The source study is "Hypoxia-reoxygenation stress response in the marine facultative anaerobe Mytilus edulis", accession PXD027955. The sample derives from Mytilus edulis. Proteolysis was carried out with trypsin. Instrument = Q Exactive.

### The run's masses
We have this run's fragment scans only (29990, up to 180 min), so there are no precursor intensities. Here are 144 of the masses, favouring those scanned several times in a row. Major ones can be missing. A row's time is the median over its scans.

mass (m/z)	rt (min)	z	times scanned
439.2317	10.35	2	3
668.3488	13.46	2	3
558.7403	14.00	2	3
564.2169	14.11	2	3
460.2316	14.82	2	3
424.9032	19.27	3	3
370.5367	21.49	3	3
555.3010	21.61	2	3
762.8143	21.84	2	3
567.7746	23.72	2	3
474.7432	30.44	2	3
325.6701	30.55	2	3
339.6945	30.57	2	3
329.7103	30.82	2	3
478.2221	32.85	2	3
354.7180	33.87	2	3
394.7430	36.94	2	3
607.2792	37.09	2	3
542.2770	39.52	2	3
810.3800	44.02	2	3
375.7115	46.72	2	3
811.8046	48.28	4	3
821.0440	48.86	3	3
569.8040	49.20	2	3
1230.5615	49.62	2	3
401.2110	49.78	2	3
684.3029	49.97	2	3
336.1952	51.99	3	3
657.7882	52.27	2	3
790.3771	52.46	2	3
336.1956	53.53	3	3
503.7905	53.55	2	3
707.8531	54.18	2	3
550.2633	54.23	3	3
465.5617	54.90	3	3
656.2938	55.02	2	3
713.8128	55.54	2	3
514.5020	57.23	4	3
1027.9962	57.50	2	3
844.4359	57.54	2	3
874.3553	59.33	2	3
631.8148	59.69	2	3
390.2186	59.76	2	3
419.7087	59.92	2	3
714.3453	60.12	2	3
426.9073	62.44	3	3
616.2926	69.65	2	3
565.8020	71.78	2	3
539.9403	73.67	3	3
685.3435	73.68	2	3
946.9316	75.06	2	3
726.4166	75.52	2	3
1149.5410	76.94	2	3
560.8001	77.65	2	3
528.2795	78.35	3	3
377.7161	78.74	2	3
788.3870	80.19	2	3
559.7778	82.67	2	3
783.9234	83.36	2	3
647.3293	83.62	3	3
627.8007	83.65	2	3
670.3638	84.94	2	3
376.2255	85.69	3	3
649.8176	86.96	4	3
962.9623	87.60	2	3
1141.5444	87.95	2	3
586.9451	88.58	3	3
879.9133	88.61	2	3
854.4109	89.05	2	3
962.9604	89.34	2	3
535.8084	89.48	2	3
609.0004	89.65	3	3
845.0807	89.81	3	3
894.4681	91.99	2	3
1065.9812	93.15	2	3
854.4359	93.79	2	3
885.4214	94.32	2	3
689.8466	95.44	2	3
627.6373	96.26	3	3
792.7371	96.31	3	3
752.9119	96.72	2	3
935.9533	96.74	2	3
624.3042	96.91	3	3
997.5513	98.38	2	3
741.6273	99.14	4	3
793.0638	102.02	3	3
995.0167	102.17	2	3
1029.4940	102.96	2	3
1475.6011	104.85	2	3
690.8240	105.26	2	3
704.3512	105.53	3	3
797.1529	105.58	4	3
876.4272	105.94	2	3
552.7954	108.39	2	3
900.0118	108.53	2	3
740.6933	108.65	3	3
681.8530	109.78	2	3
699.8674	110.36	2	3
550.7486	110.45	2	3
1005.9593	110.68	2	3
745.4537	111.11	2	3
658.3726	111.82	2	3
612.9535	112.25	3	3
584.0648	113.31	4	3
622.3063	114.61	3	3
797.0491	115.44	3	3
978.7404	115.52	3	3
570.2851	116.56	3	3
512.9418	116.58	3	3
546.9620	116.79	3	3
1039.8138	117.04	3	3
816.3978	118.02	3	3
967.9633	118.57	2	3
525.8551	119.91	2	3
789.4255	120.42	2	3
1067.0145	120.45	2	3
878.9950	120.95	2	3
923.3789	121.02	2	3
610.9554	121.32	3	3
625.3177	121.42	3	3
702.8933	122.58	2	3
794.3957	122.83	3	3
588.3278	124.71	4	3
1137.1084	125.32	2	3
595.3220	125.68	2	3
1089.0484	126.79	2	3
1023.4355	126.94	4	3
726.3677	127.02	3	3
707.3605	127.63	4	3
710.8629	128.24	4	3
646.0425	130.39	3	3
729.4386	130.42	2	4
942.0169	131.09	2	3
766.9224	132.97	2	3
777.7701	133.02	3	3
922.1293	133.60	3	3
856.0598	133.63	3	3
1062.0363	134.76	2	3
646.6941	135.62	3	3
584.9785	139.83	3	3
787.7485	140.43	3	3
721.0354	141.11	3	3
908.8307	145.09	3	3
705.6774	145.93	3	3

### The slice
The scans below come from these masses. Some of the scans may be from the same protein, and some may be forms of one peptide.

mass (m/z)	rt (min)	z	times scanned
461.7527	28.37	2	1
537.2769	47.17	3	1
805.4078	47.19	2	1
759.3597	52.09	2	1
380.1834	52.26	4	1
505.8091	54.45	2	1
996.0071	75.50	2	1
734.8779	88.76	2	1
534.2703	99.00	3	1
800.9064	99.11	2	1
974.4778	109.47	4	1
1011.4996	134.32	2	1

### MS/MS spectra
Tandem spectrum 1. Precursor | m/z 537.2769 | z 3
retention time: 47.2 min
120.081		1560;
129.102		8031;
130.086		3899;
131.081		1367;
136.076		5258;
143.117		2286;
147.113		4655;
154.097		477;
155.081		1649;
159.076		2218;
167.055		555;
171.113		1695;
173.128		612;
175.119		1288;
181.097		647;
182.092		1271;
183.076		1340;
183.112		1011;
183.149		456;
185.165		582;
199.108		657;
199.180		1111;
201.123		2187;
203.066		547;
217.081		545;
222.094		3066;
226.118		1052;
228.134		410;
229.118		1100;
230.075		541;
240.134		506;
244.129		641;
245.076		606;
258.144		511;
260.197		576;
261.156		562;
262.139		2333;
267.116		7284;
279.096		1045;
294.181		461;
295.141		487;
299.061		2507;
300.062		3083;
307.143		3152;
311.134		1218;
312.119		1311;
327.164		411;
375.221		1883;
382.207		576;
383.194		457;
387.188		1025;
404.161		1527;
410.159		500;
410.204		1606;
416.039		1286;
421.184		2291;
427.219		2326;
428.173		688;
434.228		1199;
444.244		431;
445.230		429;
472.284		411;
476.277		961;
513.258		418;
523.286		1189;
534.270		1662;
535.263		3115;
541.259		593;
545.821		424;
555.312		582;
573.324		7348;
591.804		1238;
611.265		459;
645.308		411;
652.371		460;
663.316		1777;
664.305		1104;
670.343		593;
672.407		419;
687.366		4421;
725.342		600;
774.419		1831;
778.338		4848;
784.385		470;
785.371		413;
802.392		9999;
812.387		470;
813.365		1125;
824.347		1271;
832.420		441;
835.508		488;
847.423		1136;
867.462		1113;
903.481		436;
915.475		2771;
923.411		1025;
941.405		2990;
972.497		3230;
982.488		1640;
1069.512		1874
Sequence: QAEVLSDSQDKYVK
Match probability: 90%
Interpreted peaks: y1-H2O = 129.102 | y1-NH3 = 130.086 | Imm-Y = 136.076 | y1 = 147.113 | b2-H2O = 182.092 | b2-NH3 = 183.076 | b3-H2O = 311.134 | b3-NH3 = 312.119 | y6-NH3 2+ = 382.207 | b4-H2O = 410.204 | y7 2+ = 434.228 | b5-H2O = 523.286 | y9 2+ = 535.263 | y10 2+ = 591.804 | y5 = 652.371 | b7-H2O = 725.342 | b8-H2O = 812.387 | b8-NH3 = 813.365 | y7 = 867.462 | b9-NH3 = 941.405 | y8 = 982.488 | y9 = 1069.512

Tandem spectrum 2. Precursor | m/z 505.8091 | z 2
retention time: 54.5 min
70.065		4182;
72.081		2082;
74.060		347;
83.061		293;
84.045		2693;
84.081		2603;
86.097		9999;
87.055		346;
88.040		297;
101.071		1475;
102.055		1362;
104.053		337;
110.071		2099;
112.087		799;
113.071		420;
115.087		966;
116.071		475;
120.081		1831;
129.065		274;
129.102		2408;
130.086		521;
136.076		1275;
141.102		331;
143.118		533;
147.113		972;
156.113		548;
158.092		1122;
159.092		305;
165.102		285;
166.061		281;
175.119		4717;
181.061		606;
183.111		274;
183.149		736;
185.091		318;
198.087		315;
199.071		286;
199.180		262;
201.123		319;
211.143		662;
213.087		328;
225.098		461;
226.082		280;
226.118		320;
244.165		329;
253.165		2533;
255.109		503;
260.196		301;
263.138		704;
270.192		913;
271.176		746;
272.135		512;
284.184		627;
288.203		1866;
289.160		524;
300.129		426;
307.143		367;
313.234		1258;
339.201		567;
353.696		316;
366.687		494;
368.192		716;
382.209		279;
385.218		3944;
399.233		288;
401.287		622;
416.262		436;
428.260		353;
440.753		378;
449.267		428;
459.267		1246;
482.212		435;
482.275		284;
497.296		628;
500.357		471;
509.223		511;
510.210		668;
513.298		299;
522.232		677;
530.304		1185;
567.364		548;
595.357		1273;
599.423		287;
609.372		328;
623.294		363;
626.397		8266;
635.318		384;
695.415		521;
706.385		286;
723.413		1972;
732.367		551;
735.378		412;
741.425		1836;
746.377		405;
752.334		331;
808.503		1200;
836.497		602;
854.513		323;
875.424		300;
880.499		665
Sequence: LRDPLQLR
Match probability: 99%
Interpreted peaks: Imm-P = 70.065 | Imm-Q-NH3 = 84.045 | Imm-L/I = 86.097 | Imm-D = 88.040 | Imm-Q = 101.071 | Imm-R-NH3 = 112.087 | y1-NH3 = 158.092 | y1 = 175.119 | PL-CO internal = 183.149 | DP-CO internal = 185.091 | PL internal = 211.143 | DP internal = 213.087 | b2-NH3 = 253.165 | b2 = 270.192 | y2-NH3 = 271.176 | RD internal = 272.135 | y2 = 288.203 | PLQ internal = 339.201 | b6-NH3 2+ = 353.696 | b3-NH3 = 368.192 | b3 = 385.218 | y3-NH3 = 399.233 | y3 = 416.262 | y7-NH3 2+ = 440.753 | y7 2+ = 449.267 | b4 = 482.275 | parent-NH3 2+ = 497.296 | a5 = 567.364 | b5 = 595.357 | y5-NH3 = 609.372 | y5 = 626.397 | a6 = 695.415 | b6-NH3 = 706.385 | b6 = 723.413 | y6 = 741.425 | a7 = 808.503 | b7 = 836.497 | y7-NH3 = 880.499

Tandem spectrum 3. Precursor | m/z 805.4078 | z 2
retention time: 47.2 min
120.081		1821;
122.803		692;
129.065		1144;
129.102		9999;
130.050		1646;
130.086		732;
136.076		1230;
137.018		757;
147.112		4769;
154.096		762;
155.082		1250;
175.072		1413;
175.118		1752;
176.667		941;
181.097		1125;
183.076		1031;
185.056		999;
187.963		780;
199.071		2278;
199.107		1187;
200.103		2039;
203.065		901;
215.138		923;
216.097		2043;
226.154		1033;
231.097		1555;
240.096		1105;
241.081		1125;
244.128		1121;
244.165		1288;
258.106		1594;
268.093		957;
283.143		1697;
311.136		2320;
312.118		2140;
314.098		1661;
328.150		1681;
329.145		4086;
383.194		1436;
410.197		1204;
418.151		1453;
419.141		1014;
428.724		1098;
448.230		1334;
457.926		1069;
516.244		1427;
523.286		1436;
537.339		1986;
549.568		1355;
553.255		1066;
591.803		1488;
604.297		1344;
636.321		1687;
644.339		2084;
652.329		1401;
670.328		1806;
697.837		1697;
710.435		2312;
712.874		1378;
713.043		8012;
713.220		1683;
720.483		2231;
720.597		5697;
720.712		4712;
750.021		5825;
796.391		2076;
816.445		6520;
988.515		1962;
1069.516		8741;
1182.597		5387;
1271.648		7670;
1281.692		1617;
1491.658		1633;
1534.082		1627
Same neutral mass as scan 1, in a different charge state and at about the same time. Recurring here: scan 1's y1, y9 and y10 2+.
Sequence: QAEVLSDSQDKYVK
Match probability: 90%
Interpreted peaks: y1-H2O = 129.102 | y1-NH3 = 130.086 | Imm-Y = 136.076 | y1 = 147.112 | b2-NH3 = 183.076 | b2 = 200.103 | b3-H2O = 311.136 | b3-NH3 = 312.118 | b3 = 329.145 | b5-H2O = 523.286 | y4 = 537.339 | y10 2+ = 591.803 | y9 = 1069.516 | y10 = 1182.597

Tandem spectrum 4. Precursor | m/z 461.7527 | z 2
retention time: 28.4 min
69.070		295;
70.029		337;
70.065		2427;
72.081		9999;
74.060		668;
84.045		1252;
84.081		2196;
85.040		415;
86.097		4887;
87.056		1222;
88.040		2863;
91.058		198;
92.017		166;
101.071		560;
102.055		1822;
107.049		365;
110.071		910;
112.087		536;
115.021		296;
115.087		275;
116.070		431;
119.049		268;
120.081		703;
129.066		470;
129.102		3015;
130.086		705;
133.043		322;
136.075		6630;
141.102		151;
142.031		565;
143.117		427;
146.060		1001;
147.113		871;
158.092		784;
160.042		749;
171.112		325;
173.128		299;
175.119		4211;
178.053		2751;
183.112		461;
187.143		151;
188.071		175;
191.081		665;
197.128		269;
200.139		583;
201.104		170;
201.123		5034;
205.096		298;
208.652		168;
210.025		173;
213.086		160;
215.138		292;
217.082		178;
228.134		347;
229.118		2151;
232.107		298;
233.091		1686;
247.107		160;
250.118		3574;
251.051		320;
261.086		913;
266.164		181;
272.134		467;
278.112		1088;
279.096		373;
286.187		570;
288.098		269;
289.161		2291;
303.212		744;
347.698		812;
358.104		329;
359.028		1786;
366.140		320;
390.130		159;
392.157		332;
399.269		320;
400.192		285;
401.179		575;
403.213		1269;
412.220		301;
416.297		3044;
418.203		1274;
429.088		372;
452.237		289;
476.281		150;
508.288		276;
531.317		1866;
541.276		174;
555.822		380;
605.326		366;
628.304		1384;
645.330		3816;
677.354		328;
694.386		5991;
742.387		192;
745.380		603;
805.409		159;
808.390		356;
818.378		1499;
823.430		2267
Sequence: VEYDIKR
Match probability: 99%
Interpreted peaks: Imm-V = 72.081 | Imm-E-H2O = 84.045 | Imm-K-NH3 = 84.081 | Imm-L/I = 86.097 | Imm-D = 88.040 | Imm-E = 102.055 | Imm-R-NH3 = 112.087 | Imm-Y = 136.075 | y1-NH3 = 158.092 | y1 = 175.119 | a2 = 201.123 | b2 = 229.118 | y4 2+ = 266.164 | YD internal = 279.096 | y2-NH3 = 286.187 | y2 = 303.212 | y5 2+ = 347.698 | y3-NH3 = 399.269 | y6-H2O 2+ = 403.213 | y6 2+ = 412.220 | y3 = 416.297 | y4 = 531.317 | y5-NH3 = 677.354 | y5 = 694.386 | y6-H2O = 805.409 | y6 = 823.430

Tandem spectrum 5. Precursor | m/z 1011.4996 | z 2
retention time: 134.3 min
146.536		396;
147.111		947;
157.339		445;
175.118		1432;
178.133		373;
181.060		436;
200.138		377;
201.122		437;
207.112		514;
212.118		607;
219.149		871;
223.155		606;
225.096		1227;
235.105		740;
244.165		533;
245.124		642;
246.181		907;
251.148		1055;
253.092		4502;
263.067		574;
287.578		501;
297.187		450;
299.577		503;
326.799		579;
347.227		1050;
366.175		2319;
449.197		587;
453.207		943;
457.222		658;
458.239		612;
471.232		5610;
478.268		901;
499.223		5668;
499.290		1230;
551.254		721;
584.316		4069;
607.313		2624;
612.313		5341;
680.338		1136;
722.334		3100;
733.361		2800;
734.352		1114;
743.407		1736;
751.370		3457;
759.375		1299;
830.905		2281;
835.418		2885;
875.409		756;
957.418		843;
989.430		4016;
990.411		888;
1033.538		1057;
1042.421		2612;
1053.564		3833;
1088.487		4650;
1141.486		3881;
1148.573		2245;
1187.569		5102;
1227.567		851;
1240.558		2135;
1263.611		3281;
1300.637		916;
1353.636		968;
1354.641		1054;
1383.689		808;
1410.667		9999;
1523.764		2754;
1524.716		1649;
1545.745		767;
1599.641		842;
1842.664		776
Sequence: FVDHIFDDVVIDEMTVK
Match probability: 99%
Interpreted peaks: y1 = 147.111 | TV internal = 201.122 | a2 = 219.149 | HI-CO internal = 223.155 | DH-CO internal = 225.096 | y2 = 246.181 | HI internal = 251.148 | DH internal = 253.092 | y3 = 347.227 | DHI internal = 366.175 | a4 = 471.232 | y4 = 478.268 | b4 = 499.223 | a5 = 584.316 | y5 = 607.313 | b5 = 612.313 | y6 = 722.334 | b6 = 759.375 | y14 2+ = 830.905 | y7 = 835.418 | b8 = 989.430 | y9 = 1033.538 | b9 = 1088.487 | y10 = 1148.573 | b10 = 1187.569 | y11 = 1263.611 | b11 = 1300.637 | y12 = 1410.667 | y13 = 1523.764

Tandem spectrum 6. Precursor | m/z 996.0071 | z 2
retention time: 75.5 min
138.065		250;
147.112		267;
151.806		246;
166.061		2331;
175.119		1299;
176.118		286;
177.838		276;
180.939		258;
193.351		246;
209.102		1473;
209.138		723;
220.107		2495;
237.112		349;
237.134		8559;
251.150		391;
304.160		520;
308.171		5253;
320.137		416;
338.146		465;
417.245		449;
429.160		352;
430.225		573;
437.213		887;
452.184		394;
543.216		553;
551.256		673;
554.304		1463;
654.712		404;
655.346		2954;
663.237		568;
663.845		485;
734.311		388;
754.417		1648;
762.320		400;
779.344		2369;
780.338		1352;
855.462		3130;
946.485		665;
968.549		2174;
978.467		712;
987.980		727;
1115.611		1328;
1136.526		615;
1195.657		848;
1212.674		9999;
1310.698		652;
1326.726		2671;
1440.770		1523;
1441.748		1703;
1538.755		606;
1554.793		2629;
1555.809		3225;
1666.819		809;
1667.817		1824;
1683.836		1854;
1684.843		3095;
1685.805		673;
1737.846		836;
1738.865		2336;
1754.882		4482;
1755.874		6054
Sequence: VHAENNNPFLTVTHLER
Match probability: 99%
Interpreted peaks: y1 = 175.119 | HA internal = 209.102 | a2 = 209.138 | b2 = 237.134 | HL internal = 251.150 | y2 = 304.160 | b3 = 308.171 | HAE-H2O internal = 320.137 | HAE internal = 338.146 | y3 = 417.245 | b4 = 437.213 | HAEN internal = 452.184 | b5 = 551.256 | y4 = 554.304 | y5 = 655.346 | y6 = 754.417 | b7-NH3 = 762.320 | b7 = 779.344 | y7 = 855.462 | y16 2+ = 946.485 | y8 = 968.549 | y9 = 1115.611 | b10 = 1136.526 | y10-NH3 = 1195.657 | y10 = 1212.674 | y11 = 1326.726 | y12 = 1440.770 | y13 = 1554.793 | y14-NH3 = 1666.819 | y14 = 1683.836 | y14 13C = 1684.843 | y15-NH3 = 1737.846 | y15 = 1754.882 | y15 13C = 1755.874

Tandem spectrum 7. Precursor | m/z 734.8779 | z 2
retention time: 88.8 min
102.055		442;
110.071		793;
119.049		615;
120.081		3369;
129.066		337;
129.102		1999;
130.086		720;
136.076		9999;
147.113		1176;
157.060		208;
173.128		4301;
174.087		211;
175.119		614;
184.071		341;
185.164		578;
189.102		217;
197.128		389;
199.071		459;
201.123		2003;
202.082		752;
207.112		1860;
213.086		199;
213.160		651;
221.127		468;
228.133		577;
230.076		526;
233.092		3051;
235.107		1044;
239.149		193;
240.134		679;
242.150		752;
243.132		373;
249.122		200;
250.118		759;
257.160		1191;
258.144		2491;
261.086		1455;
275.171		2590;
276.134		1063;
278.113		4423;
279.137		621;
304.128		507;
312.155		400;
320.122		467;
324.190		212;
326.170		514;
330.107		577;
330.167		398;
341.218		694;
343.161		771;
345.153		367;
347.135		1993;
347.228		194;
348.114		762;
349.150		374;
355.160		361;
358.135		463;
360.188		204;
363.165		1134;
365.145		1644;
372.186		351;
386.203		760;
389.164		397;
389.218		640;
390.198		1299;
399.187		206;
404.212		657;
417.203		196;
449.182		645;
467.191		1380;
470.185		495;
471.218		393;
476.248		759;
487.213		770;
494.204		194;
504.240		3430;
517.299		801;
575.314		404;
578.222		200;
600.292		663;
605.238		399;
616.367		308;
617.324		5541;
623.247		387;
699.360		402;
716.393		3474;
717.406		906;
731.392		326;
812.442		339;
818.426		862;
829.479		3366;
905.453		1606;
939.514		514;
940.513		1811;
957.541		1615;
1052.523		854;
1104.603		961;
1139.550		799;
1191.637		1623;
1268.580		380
Sequence: YNSFQLVLNDQK
Match probability: 99%
Interpreted peaks: Imm-F = 120.081 | y1-H2O = 129.102 | y1-NH3 = 130.086 | Imm-Y = 136.076 | y1 = 147.113 | NS-CO internal = 174.087 | NS-H2O internal = 184.071 | LV-CO internal = 185.164 | NS internal = 202.082 | SF-CO internal = 207.112 | LV internal = 213.160 | LN internal = 228.133 | ND internal = 230.076 | SF internal = 235.107 | QL internal = 242.150 | a2 = 250.118 | y2-H2O = 257.160 | y2-NH3 = 258.144 | b2-NH3 = 261.086 | y2 = 275.171 | FQ internal = 276.134 | b2 = 278.113 | QLV internal = 341.218 | LND internal = 343.161 | SFQ-H2O internal = 345.153 | b3-H2O = 347.135 | b3-NH3 = 348.114 | NSF internal = 349.150 | NDQ internal = 358.135 | SFQ internal = 363.165 | b3 = 365.145 | y3-H2O = 372.186 | FQL internal = 389.218 | y3 = 390.198 | LNDQ internal = 471.218 | SFQL internal = 476.248 | y4-NH3 = 487.213 | b4-H2O = 494.204 | y4 = 504.240 | y5-NH3 = 600.292 | y5 = 617.324 | b5-NH3 = 623.247 | y6-NH3 = 699.360 | y6 = 716.393 | y7-NH3 = 812.442 | y7 = 829.479 | y8-NH3 = 940.513 | y8 = 957.541 | y9 = 1104.603 | y10 = 1191.637

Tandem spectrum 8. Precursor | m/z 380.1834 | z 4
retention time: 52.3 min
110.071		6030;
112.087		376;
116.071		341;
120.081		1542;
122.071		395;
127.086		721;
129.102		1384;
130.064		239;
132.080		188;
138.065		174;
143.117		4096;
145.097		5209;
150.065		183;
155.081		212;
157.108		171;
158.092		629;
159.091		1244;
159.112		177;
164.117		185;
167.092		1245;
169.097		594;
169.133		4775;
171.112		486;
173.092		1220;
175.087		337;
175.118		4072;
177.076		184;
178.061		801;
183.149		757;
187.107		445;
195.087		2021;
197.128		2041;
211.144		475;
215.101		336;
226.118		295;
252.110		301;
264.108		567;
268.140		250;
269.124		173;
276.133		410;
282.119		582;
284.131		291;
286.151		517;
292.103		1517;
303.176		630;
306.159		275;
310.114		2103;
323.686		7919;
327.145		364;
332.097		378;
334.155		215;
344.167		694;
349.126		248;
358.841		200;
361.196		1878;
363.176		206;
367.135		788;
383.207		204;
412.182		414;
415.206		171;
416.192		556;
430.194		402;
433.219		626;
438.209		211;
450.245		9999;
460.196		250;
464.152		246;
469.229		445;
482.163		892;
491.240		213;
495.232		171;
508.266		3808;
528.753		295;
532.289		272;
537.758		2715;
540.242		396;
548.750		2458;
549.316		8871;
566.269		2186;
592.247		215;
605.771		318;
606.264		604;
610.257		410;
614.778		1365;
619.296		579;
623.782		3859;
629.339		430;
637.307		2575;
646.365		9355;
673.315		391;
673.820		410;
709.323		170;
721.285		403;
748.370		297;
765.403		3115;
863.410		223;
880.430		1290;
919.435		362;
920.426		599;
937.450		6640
Sequence: TAVDGHGDKEFWR
Match probability: 99%
Interpreted peaks: Imm-H = 110.071 | Imm-R-NH3 = 112.087 | Imm-F = 120.081 | AV-CO internal = 143.117 | a2 = 145.097 | b2-H2O = 155.081 | y1-H2O = 157.108 | y1-NH3 = 158.092 | Imm-W = 159.091 | GH-CO internal = 167.092 | AV internal = 171.112 | b2 = 173.092 | y1 = 175.118 | VD-CO internal = 187.107 | GH internal = 195.087 | VD internal = 215.101 | GHG internal = 252.110 | FW-CO internal = 306.159 | DGH internal = 310.114 | FW internal = 334.155 | y2-NH3 = 344.167 | y8 3+ = 358.841 | y2 = 361.196 | DGHG internal = 367.135 | y5 2+ = 383.207 | y10 3+ = 416.192 | GDKE internal = 430.194 | HGDK internal = 438.209 | y7 2+ = 469.229 | y3-NH3 = 491.240 | y3 = 508.266 | y8-H2O 2+ = 528.753 | y8 2+ = 537.758 | y9 2+ = 566.269 | y10-H2O 2+ = 614.778 | y4-H2O = 619.296 | y10 2+ = 623.782 | y4 = 637.307 | y11 2+ = 673.315 | y11 2+ 13C = 673.820 | y5-NH3 = 748.370 | y5 = 765.403 | y6 = 880.430 | y7-H2O = 919.435 | y7-NH3 = 920.426 | y7 = 937.450

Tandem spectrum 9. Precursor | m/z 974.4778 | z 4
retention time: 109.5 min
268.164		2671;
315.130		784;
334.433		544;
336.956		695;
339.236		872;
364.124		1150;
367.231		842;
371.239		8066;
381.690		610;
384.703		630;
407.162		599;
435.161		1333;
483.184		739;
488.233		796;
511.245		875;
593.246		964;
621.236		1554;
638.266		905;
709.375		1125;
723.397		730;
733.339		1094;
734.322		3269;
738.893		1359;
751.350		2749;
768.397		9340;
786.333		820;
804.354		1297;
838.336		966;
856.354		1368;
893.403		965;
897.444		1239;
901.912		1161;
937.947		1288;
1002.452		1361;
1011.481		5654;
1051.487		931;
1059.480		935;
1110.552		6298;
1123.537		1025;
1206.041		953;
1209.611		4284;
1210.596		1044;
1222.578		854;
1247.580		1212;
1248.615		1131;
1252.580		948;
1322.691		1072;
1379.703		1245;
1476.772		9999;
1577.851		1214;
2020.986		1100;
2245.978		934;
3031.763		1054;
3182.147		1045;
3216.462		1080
Sequence: QHDAWLPGDHSNFTPVAENLSTPGLVVNEPQGDPVR as its M+1 isotope
Match probability: 70%
Alternative assignments: QHDAWLPGDHSN(deam)FTPVAENLSTPGLVVNEPQGDPVR, 10%; QHDAWLPGDHSNFTPVAEN(deam)LSTPGLVVNEPQGDPVR, 5%
Interpreted peaks (top candidate): LPG internal = 268.164 | AEN internal = 315.130 | b3-NH3 = 364.124 | PGLV internal = 367.231 | y3 = 371.239 | y7 2+ = 384.703 | b4-NH3 = 435.161 | PVAEN internal = 511.245 | b5-NH3 = 621.236 | b5 = 638.266 | b6-H2O = 733.339 | b6-NH3 = 734.322 | y14 2+ = 738.893 | b6 = 751.350 | y7 = 768.397 | b16-NH3 2+ = 893.403 | y8 = 897.444 | b16 2+ = 901.912 | b9-H2O = 1002.452 | y9 = 1011.481 | y10 = 1110.552 | y11 = 1209.611 | y12 = 1322.691 | y13 = 1379.703 | y14 = 1476.772

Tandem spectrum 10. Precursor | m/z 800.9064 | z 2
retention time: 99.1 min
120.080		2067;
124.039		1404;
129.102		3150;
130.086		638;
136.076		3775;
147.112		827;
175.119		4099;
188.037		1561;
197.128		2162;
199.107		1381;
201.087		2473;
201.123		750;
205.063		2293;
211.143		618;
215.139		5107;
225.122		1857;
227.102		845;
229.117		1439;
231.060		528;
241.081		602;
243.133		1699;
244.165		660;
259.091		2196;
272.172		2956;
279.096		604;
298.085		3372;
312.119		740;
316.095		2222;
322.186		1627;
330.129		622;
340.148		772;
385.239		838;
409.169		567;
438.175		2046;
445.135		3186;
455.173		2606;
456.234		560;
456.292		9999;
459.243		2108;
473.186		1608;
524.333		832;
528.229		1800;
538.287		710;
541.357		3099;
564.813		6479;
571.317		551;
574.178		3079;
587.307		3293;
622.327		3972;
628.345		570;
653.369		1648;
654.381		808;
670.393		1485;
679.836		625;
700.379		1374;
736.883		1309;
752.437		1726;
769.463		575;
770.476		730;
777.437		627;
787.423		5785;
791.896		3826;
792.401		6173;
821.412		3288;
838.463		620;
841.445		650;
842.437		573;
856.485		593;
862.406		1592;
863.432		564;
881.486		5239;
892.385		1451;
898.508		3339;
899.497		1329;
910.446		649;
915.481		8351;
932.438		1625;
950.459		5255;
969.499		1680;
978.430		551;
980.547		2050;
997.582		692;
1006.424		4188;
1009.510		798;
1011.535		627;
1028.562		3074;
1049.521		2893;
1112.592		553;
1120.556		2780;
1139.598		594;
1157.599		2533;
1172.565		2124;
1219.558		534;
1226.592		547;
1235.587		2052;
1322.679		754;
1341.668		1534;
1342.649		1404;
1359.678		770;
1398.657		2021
Sequence: ELDDMVEVELRPR
Match probability: 99%
Interpreted peaks: y1 = 175.119 | a2 = 215.139 | b2-H2O = 225.122 | b2 = 243.133 | y2 = 272.172 | b3-H2O = 340.148 | y6 2+ = 385.239 | b4-H2O = 455.173 | b4 = 473.186 | y4-NH3 = 524.333 | y4 = 541.357 | y9 2+ = 564.813 | y10 2+ = 622.327 | y5-NH3 = 653.369 | y5 = 670.393 | y11 2+ = 679.836 | y6-NH3 = 752.437 | y6 = 769.463 | parent-H2O 2+ = 791.896 | parent-H2O 2+ 13C = 792.401 | y7-NH3 = 881.486 | y7 = 898.508 | y8-NH3 = 980.547 | y8 = 997.582

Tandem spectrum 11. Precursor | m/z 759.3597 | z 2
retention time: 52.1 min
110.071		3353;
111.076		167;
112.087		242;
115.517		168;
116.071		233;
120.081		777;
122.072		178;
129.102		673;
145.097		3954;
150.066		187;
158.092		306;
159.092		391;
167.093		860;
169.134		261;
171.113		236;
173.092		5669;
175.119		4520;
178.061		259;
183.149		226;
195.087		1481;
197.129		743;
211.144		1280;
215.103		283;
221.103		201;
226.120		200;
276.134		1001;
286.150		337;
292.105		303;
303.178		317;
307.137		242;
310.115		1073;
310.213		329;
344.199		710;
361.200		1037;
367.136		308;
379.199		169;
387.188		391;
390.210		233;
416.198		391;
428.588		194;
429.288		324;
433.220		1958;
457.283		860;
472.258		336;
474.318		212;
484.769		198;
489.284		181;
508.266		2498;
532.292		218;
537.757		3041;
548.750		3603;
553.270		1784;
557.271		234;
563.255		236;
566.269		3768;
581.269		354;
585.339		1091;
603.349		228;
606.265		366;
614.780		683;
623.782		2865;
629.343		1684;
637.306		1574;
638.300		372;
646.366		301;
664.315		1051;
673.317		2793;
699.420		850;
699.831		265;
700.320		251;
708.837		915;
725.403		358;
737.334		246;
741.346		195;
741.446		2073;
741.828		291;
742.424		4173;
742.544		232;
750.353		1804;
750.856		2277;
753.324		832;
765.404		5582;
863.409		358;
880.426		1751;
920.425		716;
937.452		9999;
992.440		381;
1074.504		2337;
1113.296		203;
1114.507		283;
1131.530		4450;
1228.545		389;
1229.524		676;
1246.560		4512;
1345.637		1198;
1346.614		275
Same neutral mass as scan 8, at another charge and at about the same time. The peaks in common include that scan's y4, y5, y6, y7, y8 2+, y9 2+, y10 2+ and y11 2+.
Sequence: TAVDGHGDKEFWR
Match probability: 99%
Interpreted peaks: Imm-H = 110.071 | Imm-H 13C = 111.076 | Imm-R-NH3 = 112.087 | Imm-F = 120.081 | a2 = 145.097 | y1-NH3 = 158.092 | Imm-W = 159.092 | GH-CO internal = 167.093 | AV internal = 171.113 | b2 = 173.092 | y1 = 175.119 | GH internal = 195.087 | VD internal = 215.103 | DGH internal = 310.115 | y2 = 361.200 | DGHG internal = 367.136 | b4 = 387.188 | y3 = 508.266 | y8 2+ = 537.757 | a6 = 553.270 | y9-H2O 2+ = 557.271 | b6-H2O = 563.255 | y9 2+ = 566.269 | b6 = 581.269 | y10-H2O 2+ = 614.780 | y10 2+ = 623.782 | y4 = 637.306 | y11-H2O 2+ = 664.315 | y11 2+ = 673.317 | y12-H2O 2+ = 699.831 | y12-NH3 2+ = 700.320 | y12 2+ = 708.837 | parent-H2O 2+ = 750.353 | parent-NH3 2+ = 750.856 | b8 = 753.324 | y5 = 765.404 | b9-H2O = 863.409 | y6 = 880.426 | y7-NH3 = 920.425 | y7 = 937.452 | b10-H2O = 992.440 | y8 = 1074.504 | y9-NH3 = 1114.507 | y9 = 1131.530 | y10-H2O = 1228.545 | y10-NH3 = 1229.524 | y10 = 1246.560 | y11 = 1345.637

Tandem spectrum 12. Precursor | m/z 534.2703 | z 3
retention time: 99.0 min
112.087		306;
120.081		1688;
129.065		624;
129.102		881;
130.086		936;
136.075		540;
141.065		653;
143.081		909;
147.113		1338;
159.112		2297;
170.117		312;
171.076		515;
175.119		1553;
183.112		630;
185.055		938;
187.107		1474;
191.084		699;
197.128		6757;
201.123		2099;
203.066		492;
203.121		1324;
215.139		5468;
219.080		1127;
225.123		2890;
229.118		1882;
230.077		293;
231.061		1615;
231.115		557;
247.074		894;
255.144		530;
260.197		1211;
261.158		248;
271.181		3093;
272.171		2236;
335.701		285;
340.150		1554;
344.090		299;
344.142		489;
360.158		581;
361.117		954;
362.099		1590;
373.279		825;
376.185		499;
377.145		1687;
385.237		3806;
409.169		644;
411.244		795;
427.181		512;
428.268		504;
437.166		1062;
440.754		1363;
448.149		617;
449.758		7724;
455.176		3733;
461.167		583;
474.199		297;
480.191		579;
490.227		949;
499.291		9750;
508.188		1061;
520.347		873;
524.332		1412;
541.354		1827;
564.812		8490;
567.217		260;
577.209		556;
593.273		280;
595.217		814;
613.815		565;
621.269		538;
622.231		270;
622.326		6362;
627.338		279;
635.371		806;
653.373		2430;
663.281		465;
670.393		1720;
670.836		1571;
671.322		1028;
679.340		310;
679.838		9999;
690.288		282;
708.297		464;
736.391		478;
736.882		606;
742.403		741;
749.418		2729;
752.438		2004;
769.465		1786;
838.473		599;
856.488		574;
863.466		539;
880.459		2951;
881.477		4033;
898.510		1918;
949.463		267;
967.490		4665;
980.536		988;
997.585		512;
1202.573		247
The same neutral mass as scan 10, in a different charge state and at about the same time. Shared peaks include scan 10's y5, y6, y6 2+, y7, y8, y9 2+, y10 2+ and y11 2+.
Sequence: ELDDMVEVELRPR
Match probability: 99%
Interpreted peaks: Imm-R-NH3 = 112.087 | y1 = 175.119 | LD-CO internal = 201.123 | DD-CO internal = 203.066 | MV-CO internal = 203.121 | a2 = 215.139 | DM-CO internal = 219.080 | b2-H2O = 225.123 | LD internal = 229.118 | DD internal = 231.061 | MV internal = 231.115 | DM internal = 247.074 | y2-NH3 = 255.144 | y4 2+ = 271.181 | y2 = 272.171 | y5 2+ = 335.701 | b3-H2O = 340.150 | LDD internal = 344.142 | MVE internal = 360.158 | DDM internal = 362.099 | y6 2+ = 385.237 | y3-NH3 = 411.244 | y3 = 428.268 | y7-H2O 2+ = 440.754 | y7 2+ = 449.758 | b4-H2O = 455.176 | DDMV internal = 461.167 | y8 2+ = 499.291 | y4-NH3 = 524.332 | y4 = 541.354 | y9 2+ = 564.812 | y10-NH3 2+ = 613.815 | y10 2+ = 622.326 | y5-NH3 = 653.373 | y5 = 670.393 | y11-H2O 2+ = 670.836 | y11-NH3 2+ = 671.322 | y11 2+ = 679.838 | y6-NH3 = 752.438 | y6 = 769.465 | y7-NH3 = 881.477 | y7 = 898.510 | y8 = 997.585

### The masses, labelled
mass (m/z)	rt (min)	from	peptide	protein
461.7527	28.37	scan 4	VEYDIKR	Calcium uniporter protein (A0A8S3TRA9)
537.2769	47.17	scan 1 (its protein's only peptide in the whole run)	QAEVLSDSQDKYVK	TRAPPC12 (A0A8S3TB58) (rests on one peptide)
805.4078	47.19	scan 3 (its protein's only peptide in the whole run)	QAEVLSDSQDKYVK	TRAPPC12 (A0A8S3TB58) (rests on one peptide)
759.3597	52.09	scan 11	TAVDGHGDKEFWR	Dolichyl-diphosphooligosaccharide--protein glycosyltransferase subunit 1 (A0A8S3R481)
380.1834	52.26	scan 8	TAVDGHGDKEFWR	Dolichyl-diphosphooligosaccharide--protein glycosyltransferase subunit 1 (A0A8S3R481)
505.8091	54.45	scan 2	LRDPLQLR	Calcium uniporter protein (A0A8S3TRA9)
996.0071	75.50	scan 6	VHAENNNPFLTVTHLER	Dolichyl-diphosphooligosaccharide--protein glycosyltransferase subunit 1 (A0A8S3R481)
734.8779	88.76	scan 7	YNSFQLVLNDQK	Calcium uniporter protein (A0A8S3TRA9)
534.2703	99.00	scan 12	ELDDMVEVELRPR	Dolichyl-diphosphooligosaccharide--protein glycosyltransferase subunit 1 (A0A8S3R481)
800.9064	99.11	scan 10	ELDDMVEVELRPR	Dolichyl-diphosphooligosaccharide--protein glycosyltransferase subunit 1 (A0A8S3R481)
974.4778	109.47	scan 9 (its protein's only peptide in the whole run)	QHDAWLPGDHSNFTPVAENLSTPGLVVNEPQGDPVR as its M+1 isotope (uncertain)	TRAPPC12 (A0A8S3TB58) (rests on one peptide)
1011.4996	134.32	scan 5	FVDHIFDDVVIDEMTVK	Dolichyl-diphosphooligosaccharide--protein glycosyltransferase subunit 1 (A0A8S3R481)

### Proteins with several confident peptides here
- Scans 1, 3 and 9: 2 peptides of TRAPPC12 (MEDL_40663, A0A8S3TB58). These scans cover residues 401-436 and 687-700 of its 816 residues.
- Scans 2, 4 and 7: 3 peptides of Calcium uniporter protein (MEDL_48764, A0A8S3TRA9). These scans cover residues 20-31 and 201-215 of its 227 residues.
- Scans 5, 6, 8, 10, 11 and 12: 4 peptides of Dolichyl-diphosphooligosaccharide--protein glycosyltransferase subunit 1 (MEDL_18296, A0A8S3R481). These scans cover residues 652-664, 752-768, 842-854 and 890-906 of its 1088 residues.